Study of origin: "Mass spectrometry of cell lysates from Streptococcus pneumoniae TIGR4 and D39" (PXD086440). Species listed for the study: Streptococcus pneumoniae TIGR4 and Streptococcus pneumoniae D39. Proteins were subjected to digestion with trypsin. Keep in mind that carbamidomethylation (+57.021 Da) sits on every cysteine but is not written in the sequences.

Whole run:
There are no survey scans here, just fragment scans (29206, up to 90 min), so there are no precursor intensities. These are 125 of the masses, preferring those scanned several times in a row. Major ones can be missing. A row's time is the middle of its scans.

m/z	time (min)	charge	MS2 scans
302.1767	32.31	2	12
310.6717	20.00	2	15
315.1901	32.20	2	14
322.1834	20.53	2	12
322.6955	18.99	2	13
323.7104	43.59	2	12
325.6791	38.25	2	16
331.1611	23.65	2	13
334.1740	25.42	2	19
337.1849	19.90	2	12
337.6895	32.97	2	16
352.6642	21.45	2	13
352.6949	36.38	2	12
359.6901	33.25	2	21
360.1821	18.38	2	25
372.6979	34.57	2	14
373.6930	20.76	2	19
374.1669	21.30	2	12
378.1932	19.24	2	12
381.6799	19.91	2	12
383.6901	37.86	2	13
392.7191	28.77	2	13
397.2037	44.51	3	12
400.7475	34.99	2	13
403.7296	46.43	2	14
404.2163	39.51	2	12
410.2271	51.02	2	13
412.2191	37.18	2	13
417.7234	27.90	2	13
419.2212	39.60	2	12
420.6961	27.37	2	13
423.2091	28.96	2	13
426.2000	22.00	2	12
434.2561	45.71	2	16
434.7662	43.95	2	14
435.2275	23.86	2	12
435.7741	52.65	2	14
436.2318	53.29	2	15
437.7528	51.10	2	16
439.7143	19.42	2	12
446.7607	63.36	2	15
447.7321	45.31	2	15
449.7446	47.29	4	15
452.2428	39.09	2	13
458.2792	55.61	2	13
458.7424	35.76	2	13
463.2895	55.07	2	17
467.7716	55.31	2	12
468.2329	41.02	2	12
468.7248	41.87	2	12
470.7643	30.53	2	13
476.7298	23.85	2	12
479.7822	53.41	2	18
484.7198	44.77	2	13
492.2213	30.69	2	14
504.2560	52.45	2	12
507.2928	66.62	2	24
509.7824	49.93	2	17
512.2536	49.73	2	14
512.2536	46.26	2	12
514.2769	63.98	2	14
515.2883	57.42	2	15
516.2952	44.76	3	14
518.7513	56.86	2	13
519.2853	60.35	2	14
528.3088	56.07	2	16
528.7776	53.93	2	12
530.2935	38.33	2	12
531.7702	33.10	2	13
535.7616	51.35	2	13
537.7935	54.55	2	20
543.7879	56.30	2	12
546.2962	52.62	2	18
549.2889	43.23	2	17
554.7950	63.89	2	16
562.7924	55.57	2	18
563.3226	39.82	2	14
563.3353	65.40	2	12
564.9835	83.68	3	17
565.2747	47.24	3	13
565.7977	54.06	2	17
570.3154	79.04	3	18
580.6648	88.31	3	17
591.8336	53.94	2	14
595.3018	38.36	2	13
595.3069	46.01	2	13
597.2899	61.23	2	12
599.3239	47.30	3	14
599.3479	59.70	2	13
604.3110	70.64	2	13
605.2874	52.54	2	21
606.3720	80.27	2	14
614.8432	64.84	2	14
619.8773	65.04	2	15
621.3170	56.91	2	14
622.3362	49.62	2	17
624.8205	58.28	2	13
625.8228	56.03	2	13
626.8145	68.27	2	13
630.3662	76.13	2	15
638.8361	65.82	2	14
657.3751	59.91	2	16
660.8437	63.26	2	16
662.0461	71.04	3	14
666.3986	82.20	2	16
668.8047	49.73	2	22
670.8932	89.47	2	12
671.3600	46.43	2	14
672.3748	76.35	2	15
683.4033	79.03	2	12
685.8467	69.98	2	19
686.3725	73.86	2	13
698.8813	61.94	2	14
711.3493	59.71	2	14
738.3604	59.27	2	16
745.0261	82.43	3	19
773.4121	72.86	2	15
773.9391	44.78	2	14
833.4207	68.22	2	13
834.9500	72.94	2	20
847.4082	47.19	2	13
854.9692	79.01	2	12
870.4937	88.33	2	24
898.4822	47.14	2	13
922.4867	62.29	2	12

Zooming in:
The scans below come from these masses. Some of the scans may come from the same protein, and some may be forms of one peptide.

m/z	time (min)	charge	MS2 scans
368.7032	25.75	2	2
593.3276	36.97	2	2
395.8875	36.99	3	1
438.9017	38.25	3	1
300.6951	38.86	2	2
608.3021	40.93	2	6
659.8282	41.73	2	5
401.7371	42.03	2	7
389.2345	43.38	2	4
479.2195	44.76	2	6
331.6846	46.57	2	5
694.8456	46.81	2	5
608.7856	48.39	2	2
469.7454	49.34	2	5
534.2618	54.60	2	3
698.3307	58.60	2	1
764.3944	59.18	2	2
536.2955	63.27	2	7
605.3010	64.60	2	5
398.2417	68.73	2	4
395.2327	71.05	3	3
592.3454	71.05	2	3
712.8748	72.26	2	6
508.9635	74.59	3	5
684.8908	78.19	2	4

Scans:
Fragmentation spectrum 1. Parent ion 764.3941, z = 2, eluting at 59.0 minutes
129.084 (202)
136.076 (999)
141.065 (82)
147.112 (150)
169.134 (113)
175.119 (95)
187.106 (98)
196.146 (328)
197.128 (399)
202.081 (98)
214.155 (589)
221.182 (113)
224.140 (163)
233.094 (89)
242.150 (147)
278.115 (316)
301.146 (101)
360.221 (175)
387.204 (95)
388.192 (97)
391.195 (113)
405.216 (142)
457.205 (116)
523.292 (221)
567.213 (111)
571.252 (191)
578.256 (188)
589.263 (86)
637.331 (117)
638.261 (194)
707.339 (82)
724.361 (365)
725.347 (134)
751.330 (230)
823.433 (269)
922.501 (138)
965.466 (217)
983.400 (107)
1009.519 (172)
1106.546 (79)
Explained peaks:
Imm-Y	136.076
y1	147.112
internal SV	187.106
internal NS	202.081
a2	214.155
b2-H2O	224.140
b2	242.150
internal YN	278.115
y3	360.221
b3-H2O	387.204
b3-NH3	388.192
internal LYN	391.195
b3	405.216
y4	523.292
b5-NH3	589.263
y5	637.331
y6-NH3	707.339
y6	724.361
y7	823.433
y8	922.501
y9	1009.519
y10-NH3	1106.546
Peptide: QLYNSVVSNYNVK
Reliability: very high
From: LemA protein (lemA, A0A0H2ZNX9)

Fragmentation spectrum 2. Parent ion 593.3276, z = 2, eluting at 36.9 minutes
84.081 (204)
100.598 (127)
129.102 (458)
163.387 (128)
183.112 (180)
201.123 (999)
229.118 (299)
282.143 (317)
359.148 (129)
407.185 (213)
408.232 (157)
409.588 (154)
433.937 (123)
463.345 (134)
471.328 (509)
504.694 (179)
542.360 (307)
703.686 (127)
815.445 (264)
Explained peaks:
Imm-K-NH3	84.081
y1-H2O	129.102
a2	201.123
b2	229.118
b3-H2O	282.143
y8^2	408.232
y4	471.328
y5	542.360
Peptide: EVAASADAPVKK
Reliability: high
From: DUF4231 domain-containing protein (SPD_1729, A0A0H2ZND7)

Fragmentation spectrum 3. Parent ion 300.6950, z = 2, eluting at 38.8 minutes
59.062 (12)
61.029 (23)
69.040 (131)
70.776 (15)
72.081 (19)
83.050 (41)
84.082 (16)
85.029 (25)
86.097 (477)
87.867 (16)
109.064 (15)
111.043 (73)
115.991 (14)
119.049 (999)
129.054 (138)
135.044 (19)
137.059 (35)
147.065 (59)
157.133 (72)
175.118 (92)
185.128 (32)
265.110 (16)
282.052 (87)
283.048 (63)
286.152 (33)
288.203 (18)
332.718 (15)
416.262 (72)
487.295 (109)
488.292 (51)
Explained peaks: none made
Peptide: unassigned

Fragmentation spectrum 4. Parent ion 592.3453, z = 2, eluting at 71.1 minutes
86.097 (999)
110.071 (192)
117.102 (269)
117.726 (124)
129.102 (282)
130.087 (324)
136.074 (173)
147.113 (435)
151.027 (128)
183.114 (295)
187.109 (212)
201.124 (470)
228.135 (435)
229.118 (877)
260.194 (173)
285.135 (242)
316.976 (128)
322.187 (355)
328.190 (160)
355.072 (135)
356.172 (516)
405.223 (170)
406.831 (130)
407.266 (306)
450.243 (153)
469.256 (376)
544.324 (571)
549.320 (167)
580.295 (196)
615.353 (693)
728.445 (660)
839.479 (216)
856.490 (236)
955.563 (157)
Explained peaks:
Imm-L/I	86.097
Imm-H	110.071
y1-H2O	129.102
y1-NH3	130.087
y1	147.113
a2	201.124
internal VQ	228.135
b2	229.118
y2	260.194
internal HF	285.135
internal IAH	322.187
b3	328.190
internal AHF	356.172
y3	407.266
internal QIAH	450.243
internal IAHF	469.256
y4	544.324
y5	615.353
y6	728.445
y7-NH3	839.479
y7	856.490
y8	955.563
Peptide: LDVQIAHFLK
Reliability: very high
From: DUF4231 domain-containing protein (SPD_1729, A0A0H2ZND7)

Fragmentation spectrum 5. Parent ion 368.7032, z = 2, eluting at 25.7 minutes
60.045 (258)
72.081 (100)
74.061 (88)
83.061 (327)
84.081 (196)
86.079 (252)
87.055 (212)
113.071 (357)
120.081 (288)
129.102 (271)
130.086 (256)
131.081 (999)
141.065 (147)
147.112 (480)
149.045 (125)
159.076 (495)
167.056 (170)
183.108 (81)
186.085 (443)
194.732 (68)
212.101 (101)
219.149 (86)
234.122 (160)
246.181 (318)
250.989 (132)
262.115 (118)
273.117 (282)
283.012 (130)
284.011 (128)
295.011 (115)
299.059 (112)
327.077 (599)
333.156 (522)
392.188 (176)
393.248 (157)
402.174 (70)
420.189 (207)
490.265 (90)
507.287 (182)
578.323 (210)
Explained peaks:
Imm-S	60.045
Imm-V	72.081
Imm-K-NH3	84.081
Imm-N	87.055
Imm-F	120.081
y1-H2O	129.102
y1-NH3	130.086
a2	131.081
b2-H2O	141.065
y1	147.112
b2	159.076
internal AN	186.085
b3-H2O	212.101
internal NF-CO	234.122
y2	246.181
internal NF	262.115
internal SAN	273.117
internal ANF	333.156
y3	393.248
internal SANF	420.189
y4-NH3	490.265
y4	507.287
y5	578.323
Peptide: ASANFVK
Reliability: very high
From: LemA protein (lemA, A0A0H2ZNX9)

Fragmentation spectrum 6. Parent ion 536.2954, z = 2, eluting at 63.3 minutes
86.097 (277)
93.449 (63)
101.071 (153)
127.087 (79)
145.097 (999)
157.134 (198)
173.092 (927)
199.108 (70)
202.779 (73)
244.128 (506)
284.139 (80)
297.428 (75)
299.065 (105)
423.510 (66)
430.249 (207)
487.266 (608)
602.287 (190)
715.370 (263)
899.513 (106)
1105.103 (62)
Explained peaks:
Imm-L/I	86.097
a2	145.097
b2	173.092
b3	244.128
internal PW	284.139
y3	430.249
y4	487.266
y5	602.287
y6	715.370
y8	899.513
Peptide: TAAIIDGPWK
Reliability: very high
From: Maltooligosaccharide ABC transporter solute-binding lipoprotein (malX, P59213)

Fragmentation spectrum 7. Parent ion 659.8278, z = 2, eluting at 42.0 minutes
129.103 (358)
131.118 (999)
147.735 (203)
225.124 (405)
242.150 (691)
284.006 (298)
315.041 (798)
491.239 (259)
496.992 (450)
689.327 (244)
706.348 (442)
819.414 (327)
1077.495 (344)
Explained peaks:
b2-NH3	225.124
b2	242.150
y4	491.239
y6	706.348
y7	819.414
y9	1077.495
Peptide: LQEELTNTENK
Reliability: high
From: LemA protein (lemA, A0A0H2ZNX9)

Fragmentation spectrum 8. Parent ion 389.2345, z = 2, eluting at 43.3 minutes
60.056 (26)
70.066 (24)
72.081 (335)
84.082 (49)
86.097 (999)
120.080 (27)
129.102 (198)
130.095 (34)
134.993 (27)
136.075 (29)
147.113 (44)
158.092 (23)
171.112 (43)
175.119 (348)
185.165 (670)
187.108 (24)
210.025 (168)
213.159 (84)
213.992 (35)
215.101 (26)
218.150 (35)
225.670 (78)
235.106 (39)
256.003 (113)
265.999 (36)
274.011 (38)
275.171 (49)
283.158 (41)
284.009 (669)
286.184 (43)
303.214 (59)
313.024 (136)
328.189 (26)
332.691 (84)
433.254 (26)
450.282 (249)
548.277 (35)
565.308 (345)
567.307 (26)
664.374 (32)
Explained peaks: none made
Peptide: no reliable match

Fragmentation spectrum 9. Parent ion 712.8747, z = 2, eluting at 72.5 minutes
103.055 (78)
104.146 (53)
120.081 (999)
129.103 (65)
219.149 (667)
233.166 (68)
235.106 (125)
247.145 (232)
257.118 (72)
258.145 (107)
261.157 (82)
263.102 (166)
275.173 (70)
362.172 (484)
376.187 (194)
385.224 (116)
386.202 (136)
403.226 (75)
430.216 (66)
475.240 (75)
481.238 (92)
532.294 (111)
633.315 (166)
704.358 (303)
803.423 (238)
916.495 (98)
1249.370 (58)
Explained peaks:
Imm-F	120.081
y1-H2O	129.103
a2	219.149
internal DF-CO	235.106
b2	247.145
y2-NH3	258.145
internal DF	263.102
y2	275.173
b3	362.172
internal DFL	376.187
y3-NH3	386.202
y3	403.226
y9^2	532.294
y5	633.315
y6	704.358
y7	803.423
y8	916.495
Peptide: FVDFLVATEQQK
Reliability: very high
From: Maltooligosaccharide ABC transporter solute-binding lipoprotein (malX, P59213)

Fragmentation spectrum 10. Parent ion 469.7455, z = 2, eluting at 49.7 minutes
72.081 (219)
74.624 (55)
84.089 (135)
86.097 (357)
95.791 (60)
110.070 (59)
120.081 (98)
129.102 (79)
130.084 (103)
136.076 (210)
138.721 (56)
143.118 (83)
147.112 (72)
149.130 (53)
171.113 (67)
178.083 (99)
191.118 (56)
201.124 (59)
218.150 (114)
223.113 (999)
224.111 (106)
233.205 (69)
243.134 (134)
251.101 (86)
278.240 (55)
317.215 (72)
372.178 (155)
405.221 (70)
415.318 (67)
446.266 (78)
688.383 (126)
Explained peaks:
Imm-V	72.081
Imm-L/I	86.097
y1-H2O	129.102
y1-NH3	130.084
Imm-Y	136.076
y1	147.112
y2-NH3	201.124
y2	218.150
b2	251.101
y3	317.215
y4	446.266
y6	688.383
Peptide: SYIEEVAK
Reliability: very high
From: Maltooligosaccharide ABC transporter solute-binding lipoprotein (malX, P59213)

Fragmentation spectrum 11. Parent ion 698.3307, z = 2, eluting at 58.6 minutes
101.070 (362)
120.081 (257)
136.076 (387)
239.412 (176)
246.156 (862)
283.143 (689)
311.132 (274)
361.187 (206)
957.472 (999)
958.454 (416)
Explained peaks:
Imm-Q	101.070
Imm-F	120.081
Imm-Y	136.076
y2	246.156
a2	283.143
y3	361.187
y8	957.472
Peptide: YFQPEQELDAR
Reliability: high
From: Ribosome hibernation promoting factor (yfiA, A0A0H2ZQJ5)

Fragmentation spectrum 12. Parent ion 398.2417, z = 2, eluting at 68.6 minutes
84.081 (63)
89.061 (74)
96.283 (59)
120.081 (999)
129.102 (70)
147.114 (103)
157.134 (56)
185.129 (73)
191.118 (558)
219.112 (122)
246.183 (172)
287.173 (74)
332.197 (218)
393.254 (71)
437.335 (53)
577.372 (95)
Explained peaks:
Imm-K-NH3	84.081
Imm-F	120.081
y1-H2O	129.102
y1	147.114
internal AL-CO	157.134
internal AL	185.129
a2	191.118
b2	219.112
y2	246.183
internal FAL	332.197
y3	393.254
y5	577.372
Peptide: AFALFVK
Reliability: very high
From: DUF4231 domain-containing protein (SPD_1729, A0A0H2ZND7)

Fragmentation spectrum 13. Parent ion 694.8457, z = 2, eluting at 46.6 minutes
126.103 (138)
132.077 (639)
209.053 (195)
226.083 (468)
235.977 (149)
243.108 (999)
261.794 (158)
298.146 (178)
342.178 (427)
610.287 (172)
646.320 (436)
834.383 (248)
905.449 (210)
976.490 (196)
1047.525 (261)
Explained peaks:
b2-NH3	226.083
b2	243.108
b3	342.178
y6	646.320
y9	905.449
y10	976.490
y11	1047.525
Peptide: NQVAAATSPAEAMK
Reliability: high
From: LemA protein (lemA, A0A0H2ZNX9)

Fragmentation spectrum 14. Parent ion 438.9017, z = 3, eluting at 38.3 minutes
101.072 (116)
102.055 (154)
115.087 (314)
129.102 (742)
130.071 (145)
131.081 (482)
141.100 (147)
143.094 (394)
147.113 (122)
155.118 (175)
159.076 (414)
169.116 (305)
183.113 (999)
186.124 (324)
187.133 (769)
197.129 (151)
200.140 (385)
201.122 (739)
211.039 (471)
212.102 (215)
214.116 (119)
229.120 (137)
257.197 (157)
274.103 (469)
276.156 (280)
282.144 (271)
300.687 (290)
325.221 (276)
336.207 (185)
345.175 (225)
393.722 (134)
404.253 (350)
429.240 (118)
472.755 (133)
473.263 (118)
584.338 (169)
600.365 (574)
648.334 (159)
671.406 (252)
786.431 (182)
Compared with scan 2, this peptide measures about 129.04 Da heavier. Recurring here: that scan's b2. Moved by the same mass, divided by the ion's charge: that scan's y4 to 600.365 (y5 here), y5 to 671.406 (y6 here), y8^2 to 472.755 (y9^2 here).
Explained peaks:
a1	102.055
a2	201.122
b2	229.120
internal SAD	274.103
y2	276.156
b3-H2O	282.144
y5^2	300.687
internal PVK	325.221
y6^2	336.207
y7^2	393.722
y3	404.253
y8^2	429.240
y9^2	472.755
y5	600.365
y6	671.406
y7	786.431
Peptide: EVAASADAPVKKE
Reliability: very high
From: DUF4231 domain-containing protein (SPD_1729, A0A0H2ZND7)

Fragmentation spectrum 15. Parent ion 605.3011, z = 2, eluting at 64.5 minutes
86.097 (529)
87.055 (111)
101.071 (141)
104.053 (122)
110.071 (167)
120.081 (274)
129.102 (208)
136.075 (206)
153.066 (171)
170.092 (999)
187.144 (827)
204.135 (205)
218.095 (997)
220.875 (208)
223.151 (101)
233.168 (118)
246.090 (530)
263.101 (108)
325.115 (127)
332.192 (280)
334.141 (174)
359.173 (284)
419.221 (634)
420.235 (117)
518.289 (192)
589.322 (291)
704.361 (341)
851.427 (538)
Explained peaks:
Imm-L/I	86.097
a1	87.055
Imm-Q	101.071
Imm-M	104.053
Imm-F	120.081
y1-H2O	129.102
a2	218.095
b2	246.090
internal FD	263.101
y3	332.192
internal FDA	334.141
b3	359.173
y4	419.221
y5	518.289
y6	589.322
y7	704.361
y8	851.427
Peptide: NMLFDAVSGQK
Reliability: very high
From: Maltooligosaccharide ABC transporter solute-binding lipoprotein (malX, P59213)

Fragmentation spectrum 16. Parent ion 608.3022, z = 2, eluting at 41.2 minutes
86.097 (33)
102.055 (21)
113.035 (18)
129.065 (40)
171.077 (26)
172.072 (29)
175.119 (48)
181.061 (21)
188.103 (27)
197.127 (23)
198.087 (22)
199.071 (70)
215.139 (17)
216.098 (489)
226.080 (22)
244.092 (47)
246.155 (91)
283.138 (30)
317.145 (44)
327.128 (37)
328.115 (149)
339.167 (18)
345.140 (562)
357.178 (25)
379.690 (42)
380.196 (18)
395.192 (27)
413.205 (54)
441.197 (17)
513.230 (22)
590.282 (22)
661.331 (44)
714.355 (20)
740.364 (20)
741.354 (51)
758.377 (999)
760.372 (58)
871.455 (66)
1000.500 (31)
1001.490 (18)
Explained peaks:
Imm-L/I	86.097
Imm-E	102.055
y1	175.119
a2	188.103
b2-H2O	198.087
b2-NH3	199.071
b2	216.098
internal NE-H2O	226.080
internal NE	244.092
y2	246.155
internal PAN	283.138
a3	317.145
b3-H2O	327.128
b3-NH3	328.115
internal NEI-H2O	339.167
b3	345.140
internal NEI	357.178
y7^2	379.690
b4-NH3	441.197
internal PANTE	513.230
y5	590.282
y6	661.331
b7	740.364
y7-NH3	741.354
y7	758.377
y8	871.455
y9	1000.500
Peptide: TNEIPANTEAR
Reliability: very high
From: Maltooligosaccharide ABC transporter solute-binding lipoprotein (malX, P59213)

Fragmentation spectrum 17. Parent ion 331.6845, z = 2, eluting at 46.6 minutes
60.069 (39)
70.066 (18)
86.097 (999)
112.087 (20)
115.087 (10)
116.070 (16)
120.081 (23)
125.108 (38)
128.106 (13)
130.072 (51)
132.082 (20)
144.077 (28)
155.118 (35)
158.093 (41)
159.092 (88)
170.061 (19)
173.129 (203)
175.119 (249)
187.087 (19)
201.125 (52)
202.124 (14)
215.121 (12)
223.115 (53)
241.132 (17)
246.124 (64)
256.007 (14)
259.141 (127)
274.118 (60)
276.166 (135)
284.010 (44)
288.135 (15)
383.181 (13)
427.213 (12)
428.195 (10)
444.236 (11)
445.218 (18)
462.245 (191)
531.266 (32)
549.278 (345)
Explained peaks: none made
Peptide: no peptide assigned

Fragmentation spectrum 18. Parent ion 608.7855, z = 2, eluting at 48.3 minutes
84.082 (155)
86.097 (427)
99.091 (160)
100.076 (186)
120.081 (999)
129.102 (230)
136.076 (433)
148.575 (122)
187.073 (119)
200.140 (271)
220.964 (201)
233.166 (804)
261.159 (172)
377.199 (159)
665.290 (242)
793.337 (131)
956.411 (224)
Explained peaks:
Imm-K-NH3	84.082
Imm-L/I	86.097
Imm-F	120.081
y1-H2O	129.102
Imm-Y	136.076
a2	233.166
b2	261.159
y3	377.199
y5	665.290
y7	956.411
Peptide: FLYQCQTEK
Reliability: very high
From: DUF4231 domain-containing protein (SPD_1729, A0A0H2ZND7)

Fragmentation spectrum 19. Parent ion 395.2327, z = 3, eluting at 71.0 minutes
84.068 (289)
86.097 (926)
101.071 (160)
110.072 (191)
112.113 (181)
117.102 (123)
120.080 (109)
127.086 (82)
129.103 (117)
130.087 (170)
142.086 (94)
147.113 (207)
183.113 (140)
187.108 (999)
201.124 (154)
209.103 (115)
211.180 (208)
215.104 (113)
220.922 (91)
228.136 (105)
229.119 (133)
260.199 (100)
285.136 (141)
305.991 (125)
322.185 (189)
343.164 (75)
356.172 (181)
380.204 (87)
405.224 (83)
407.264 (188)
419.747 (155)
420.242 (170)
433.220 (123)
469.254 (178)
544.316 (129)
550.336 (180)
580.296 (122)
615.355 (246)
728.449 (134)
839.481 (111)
Same neutral mass as scan 4, in a different charge state and at about the same time. The peaks in common include that scan's b2, y1, y2, y3, y4, y5 and y6.
Explained peaks:
Imm-L/I	86.097
Imm-Q	101.071
Imm-H	110.072
Imm-F	120.080
y1-H2O	129.103
y1-NH3	130.087
y1	147.113
internal DV-CO	187.108
a2	201.124
internal AH	209.103
internal DV	215.104
internal VQ	228.136
b2	229.119
y2	260.199
internal HF	285.136
internal IAH	322.185
internal DVQ	343.164
internal AHF	356.172
b7-H2O^2	380.204
y3	407.264
y7-NH3^2	420.242
internal IAHF	469.254
y4	544.316
y5	615.355
y6	728.449
y7-NH3	839.481
Peptide: LDVQIAHFLK
Reliability: very high
From: DUF4231 domain-containing protein (SPD_1729, A0A0H2ZND7)

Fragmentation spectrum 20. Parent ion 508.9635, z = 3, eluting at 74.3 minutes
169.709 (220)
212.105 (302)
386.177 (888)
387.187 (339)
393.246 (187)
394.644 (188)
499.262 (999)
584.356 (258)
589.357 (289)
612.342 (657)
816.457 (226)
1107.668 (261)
Explained peaks:
internal PN	212.105
b3	386.177
b4	499.262
a5	584.356
y5	589.357
b5	612.342
Peptide: RNDLLPNLIETVK
Reliability: high
From: LemA protein (lemA, A0A0H2ZNX9)

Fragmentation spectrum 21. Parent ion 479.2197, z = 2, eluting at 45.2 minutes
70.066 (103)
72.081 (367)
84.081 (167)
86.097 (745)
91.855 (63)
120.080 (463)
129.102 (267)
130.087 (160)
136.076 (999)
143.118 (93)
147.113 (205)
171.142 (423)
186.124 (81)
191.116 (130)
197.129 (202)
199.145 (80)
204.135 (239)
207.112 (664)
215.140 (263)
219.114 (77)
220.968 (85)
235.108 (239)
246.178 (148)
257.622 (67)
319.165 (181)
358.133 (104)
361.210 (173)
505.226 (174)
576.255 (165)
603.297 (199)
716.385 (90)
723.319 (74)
Explained peaks:
Imm-K-NH3	84.081
Imm-F	120.080
y1-H2O	129.102
y1-NH3	130.087
Imm-Y	136.076
y1	147.113
y2-H2O	186.124
internal AF-CO	191.116
y2	204.135
a2	207.112
internal AF	219.114
b2	235.108
y3	319.165
y5	505.226
y6	576.255
Peptide: YAFAGEDGK
Reliability: very high
From: Maltooligosaccharide ABC transporter solute-binding lipoprotein (malX, P59213)

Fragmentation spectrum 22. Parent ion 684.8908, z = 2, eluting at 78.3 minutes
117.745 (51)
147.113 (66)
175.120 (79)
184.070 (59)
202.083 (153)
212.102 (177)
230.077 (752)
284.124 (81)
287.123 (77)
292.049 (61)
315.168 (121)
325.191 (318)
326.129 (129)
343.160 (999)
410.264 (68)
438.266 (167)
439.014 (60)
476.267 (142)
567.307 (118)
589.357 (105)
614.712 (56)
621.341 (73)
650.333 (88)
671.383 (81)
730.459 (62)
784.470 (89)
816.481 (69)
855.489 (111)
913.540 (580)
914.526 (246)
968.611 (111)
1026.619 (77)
Relative to scan 20, the neutral mass is about 156.10 Da lighter. The peaks in common include scan 20's y5. Moved by the same mass: scan 20's b3 to 230.077 (b2 here), b4 to 343.160 (b3 here).
Explained peaks:
y1	147.113
a2	202.083
internal PN	212.102
b2	230.077
a3	315.168
b3	343.160
y4	476.267
y5	589.357
y7	816.481
y8	913.540
y9	1026.619
Peptide: NDLLPNLIETVK
Reliability: very high
From: LemA protein (lemA, A0A0H2ZNX9)

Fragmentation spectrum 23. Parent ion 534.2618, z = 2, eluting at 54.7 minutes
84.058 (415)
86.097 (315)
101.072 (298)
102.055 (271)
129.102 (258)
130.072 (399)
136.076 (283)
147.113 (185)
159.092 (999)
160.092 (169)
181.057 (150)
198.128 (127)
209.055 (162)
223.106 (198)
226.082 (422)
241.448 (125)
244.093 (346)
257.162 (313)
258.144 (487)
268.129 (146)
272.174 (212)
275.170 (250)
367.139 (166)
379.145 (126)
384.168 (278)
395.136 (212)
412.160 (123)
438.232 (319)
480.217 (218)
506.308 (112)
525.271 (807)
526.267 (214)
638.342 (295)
Explained peaks:
Imm-L/I	86.097
Imm-Q	101.072
a1	102.055
y1-H2O	129.102
Imm-Y	136.076
y1	147.113
Imm-W	159.092
b2-H2O	226.082
b2	244.093
y2-H2O	257.162
y2-NH3	258.144
y2	275.170
b3-H2O	412.160
y3	438.232
y4	525.271
y5	638.342
Peptide: ENWISYQK
Reliability: very high
From: DUF4231 domain-containing protein (SPD_1729, A0A0H2ZND7)

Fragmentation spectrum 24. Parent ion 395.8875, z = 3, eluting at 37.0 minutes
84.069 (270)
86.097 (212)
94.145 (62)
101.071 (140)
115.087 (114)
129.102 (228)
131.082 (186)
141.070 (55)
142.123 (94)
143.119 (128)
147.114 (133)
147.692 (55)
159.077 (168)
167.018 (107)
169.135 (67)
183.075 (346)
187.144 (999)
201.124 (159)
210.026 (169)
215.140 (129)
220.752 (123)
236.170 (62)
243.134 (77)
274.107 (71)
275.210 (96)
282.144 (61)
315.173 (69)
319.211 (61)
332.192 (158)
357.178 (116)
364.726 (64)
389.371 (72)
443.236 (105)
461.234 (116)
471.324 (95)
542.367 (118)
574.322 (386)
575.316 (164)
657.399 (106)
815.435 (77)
Against scan 14, this peptide measures about 129.04 Da lighter. Moved by the same mass, divided by the ion's charge: scan 14's y2 to 147.114 (y1 here), y3 to 275.210 (y2 here), y5 to 471.324 (y4 here), y5^2 to 236.170 (y4^2 here), y6 to 542.367 (y5 here).
Explained peaks:
y1-H2O	129.102
y1	147.114
a2	201.124
y4^2	236.170
y2	275.210
b3-H2O	282.144
y7^2	364.726
y4	471.324
y5	542.367
y6	657.399
Peptide: EVAASADAPVKK
Reliability: high
From: DUF4231 domain-containing protein (SPD_1729, A0A0H2ZND7)

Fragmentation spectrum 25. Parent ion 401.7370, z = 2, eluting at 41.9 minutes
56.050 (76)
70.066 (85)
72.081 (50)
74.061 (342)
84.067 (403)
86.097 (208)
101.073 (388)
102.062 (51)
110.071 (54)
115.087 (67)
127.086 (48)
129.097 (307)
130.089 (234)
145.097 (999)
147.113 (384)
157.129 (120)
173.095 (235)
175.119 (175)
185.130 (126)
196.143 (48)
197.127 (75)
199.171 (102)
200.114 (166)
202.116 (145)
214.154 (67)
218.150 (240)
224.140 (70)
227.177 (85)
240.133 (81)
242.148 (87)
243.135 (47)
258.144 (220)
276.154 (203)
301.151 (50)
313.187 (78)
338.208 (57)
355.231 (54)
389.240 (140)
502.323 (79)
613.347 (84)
Explained peaks:
a1	74.061
Imm-L/I	86.097
a2	145.097
y1	147.113
internal QL-CO	214.154
internal LL	227.177
internal QL	242.148
internal LE	243.135
y2-H2O	258.144
y2	276.154
b3	301.151
internal AQL	313.187
y3	389.240
y4	502.323
Peptide: TAQLLEK
Reliability: very high
From: DUF4231 domain-containing protein (SPD_1729, A0A0H2ZND7)

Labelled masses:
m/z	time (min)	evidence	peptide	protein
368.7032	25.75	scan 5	ASANFVK	lemA
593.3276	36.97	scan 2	EVAASADAPVKK	DUF4231 domain-containing protein (A0A0H2ZND7)
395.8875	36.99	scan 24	EVAASADAPVKK	DUF4231 domain-containing protein (A0A0H2ZND7)
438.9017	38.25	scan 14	EVAASADAPVKKE	DUF4231 domain-containing protein (A0A0H2ZND7)
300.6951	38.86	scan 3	unknown	-
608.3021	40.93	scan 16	TNEIPANTEAR	malX
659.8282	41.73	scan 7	LQEELTNTENK	lemA
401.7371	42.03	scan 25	TAQLLEK	DUF4231 domain-containing protein (A0A0H2ZND7)
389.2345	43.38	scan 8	unknown	-
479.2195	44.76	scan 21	YAFAGEDGK	malX
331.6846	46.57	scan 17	unknown	-
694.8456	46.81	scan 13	NQVAAATSPAEAMK	lemA
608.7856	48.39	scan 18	FLYQCQTEK	DUF4231 domain-containing protein (A0A0H2ZND7)
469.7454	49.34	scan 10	SYIEEVAK	malX
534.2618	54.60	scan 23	ENWISYQK	DUF4231 domain-containing protein (A0A0H2ZND7)
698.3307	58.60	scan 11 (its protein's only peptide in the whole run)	YFQPEQELDAR	yfiA (rests on one peptide)
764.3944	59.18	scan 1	QLYNSVVSNYNVK	lemA
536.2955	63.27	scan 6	TAAIIDGPWK	malX
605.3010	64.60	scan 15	NMLFDAVSGQK	malX
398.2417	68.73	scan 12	AFALFVK	DUF4231 domain-containing protein (A0A0H2ZND7)
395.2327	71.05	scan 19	LDVQIAHFLK	DUF4231 domain-containing protein (A0A0H2ZND7)
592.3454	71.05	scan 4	LDVQIAHFLK	DUF4231 domain-containing protein (A0A0H2ZND7)
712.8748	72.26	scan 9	FVDFLVATEQQK	malX
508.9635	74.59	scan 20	RNDLLPNLIETVK	lemA
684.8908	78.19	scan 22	NDLLPNLIETVK	lemA

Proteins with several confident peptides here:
- Scans 1, 5, 7, 13, 20 and 22: 6 peptides of LemA protein (lemA, A0A0H2ZNX9). These scans cover residues 44-56, 74-87, 111-128 and 134-146 of its 186 residues.
- Scans 2, 4, 12, 14, 18, 19, 23, 24 and 25: 7 peptides of DUF4231 domain-containing protein (SPD_1729, A0A0H2ZND7). These scans cover residues 12-21, 82-96, 99-107, 114-120 and 140-152 of its 152 residues.
- Scans 6, 9, 10, 15, 16 and 21: 6 peptides of Maltooligosaccharide ABC transporter solute-binding lipoprotein (malX, P59213). These scans cover residues 54-61, 178-186, 266-275, 324-335, 341-351 and 390-400 of its 423 residues.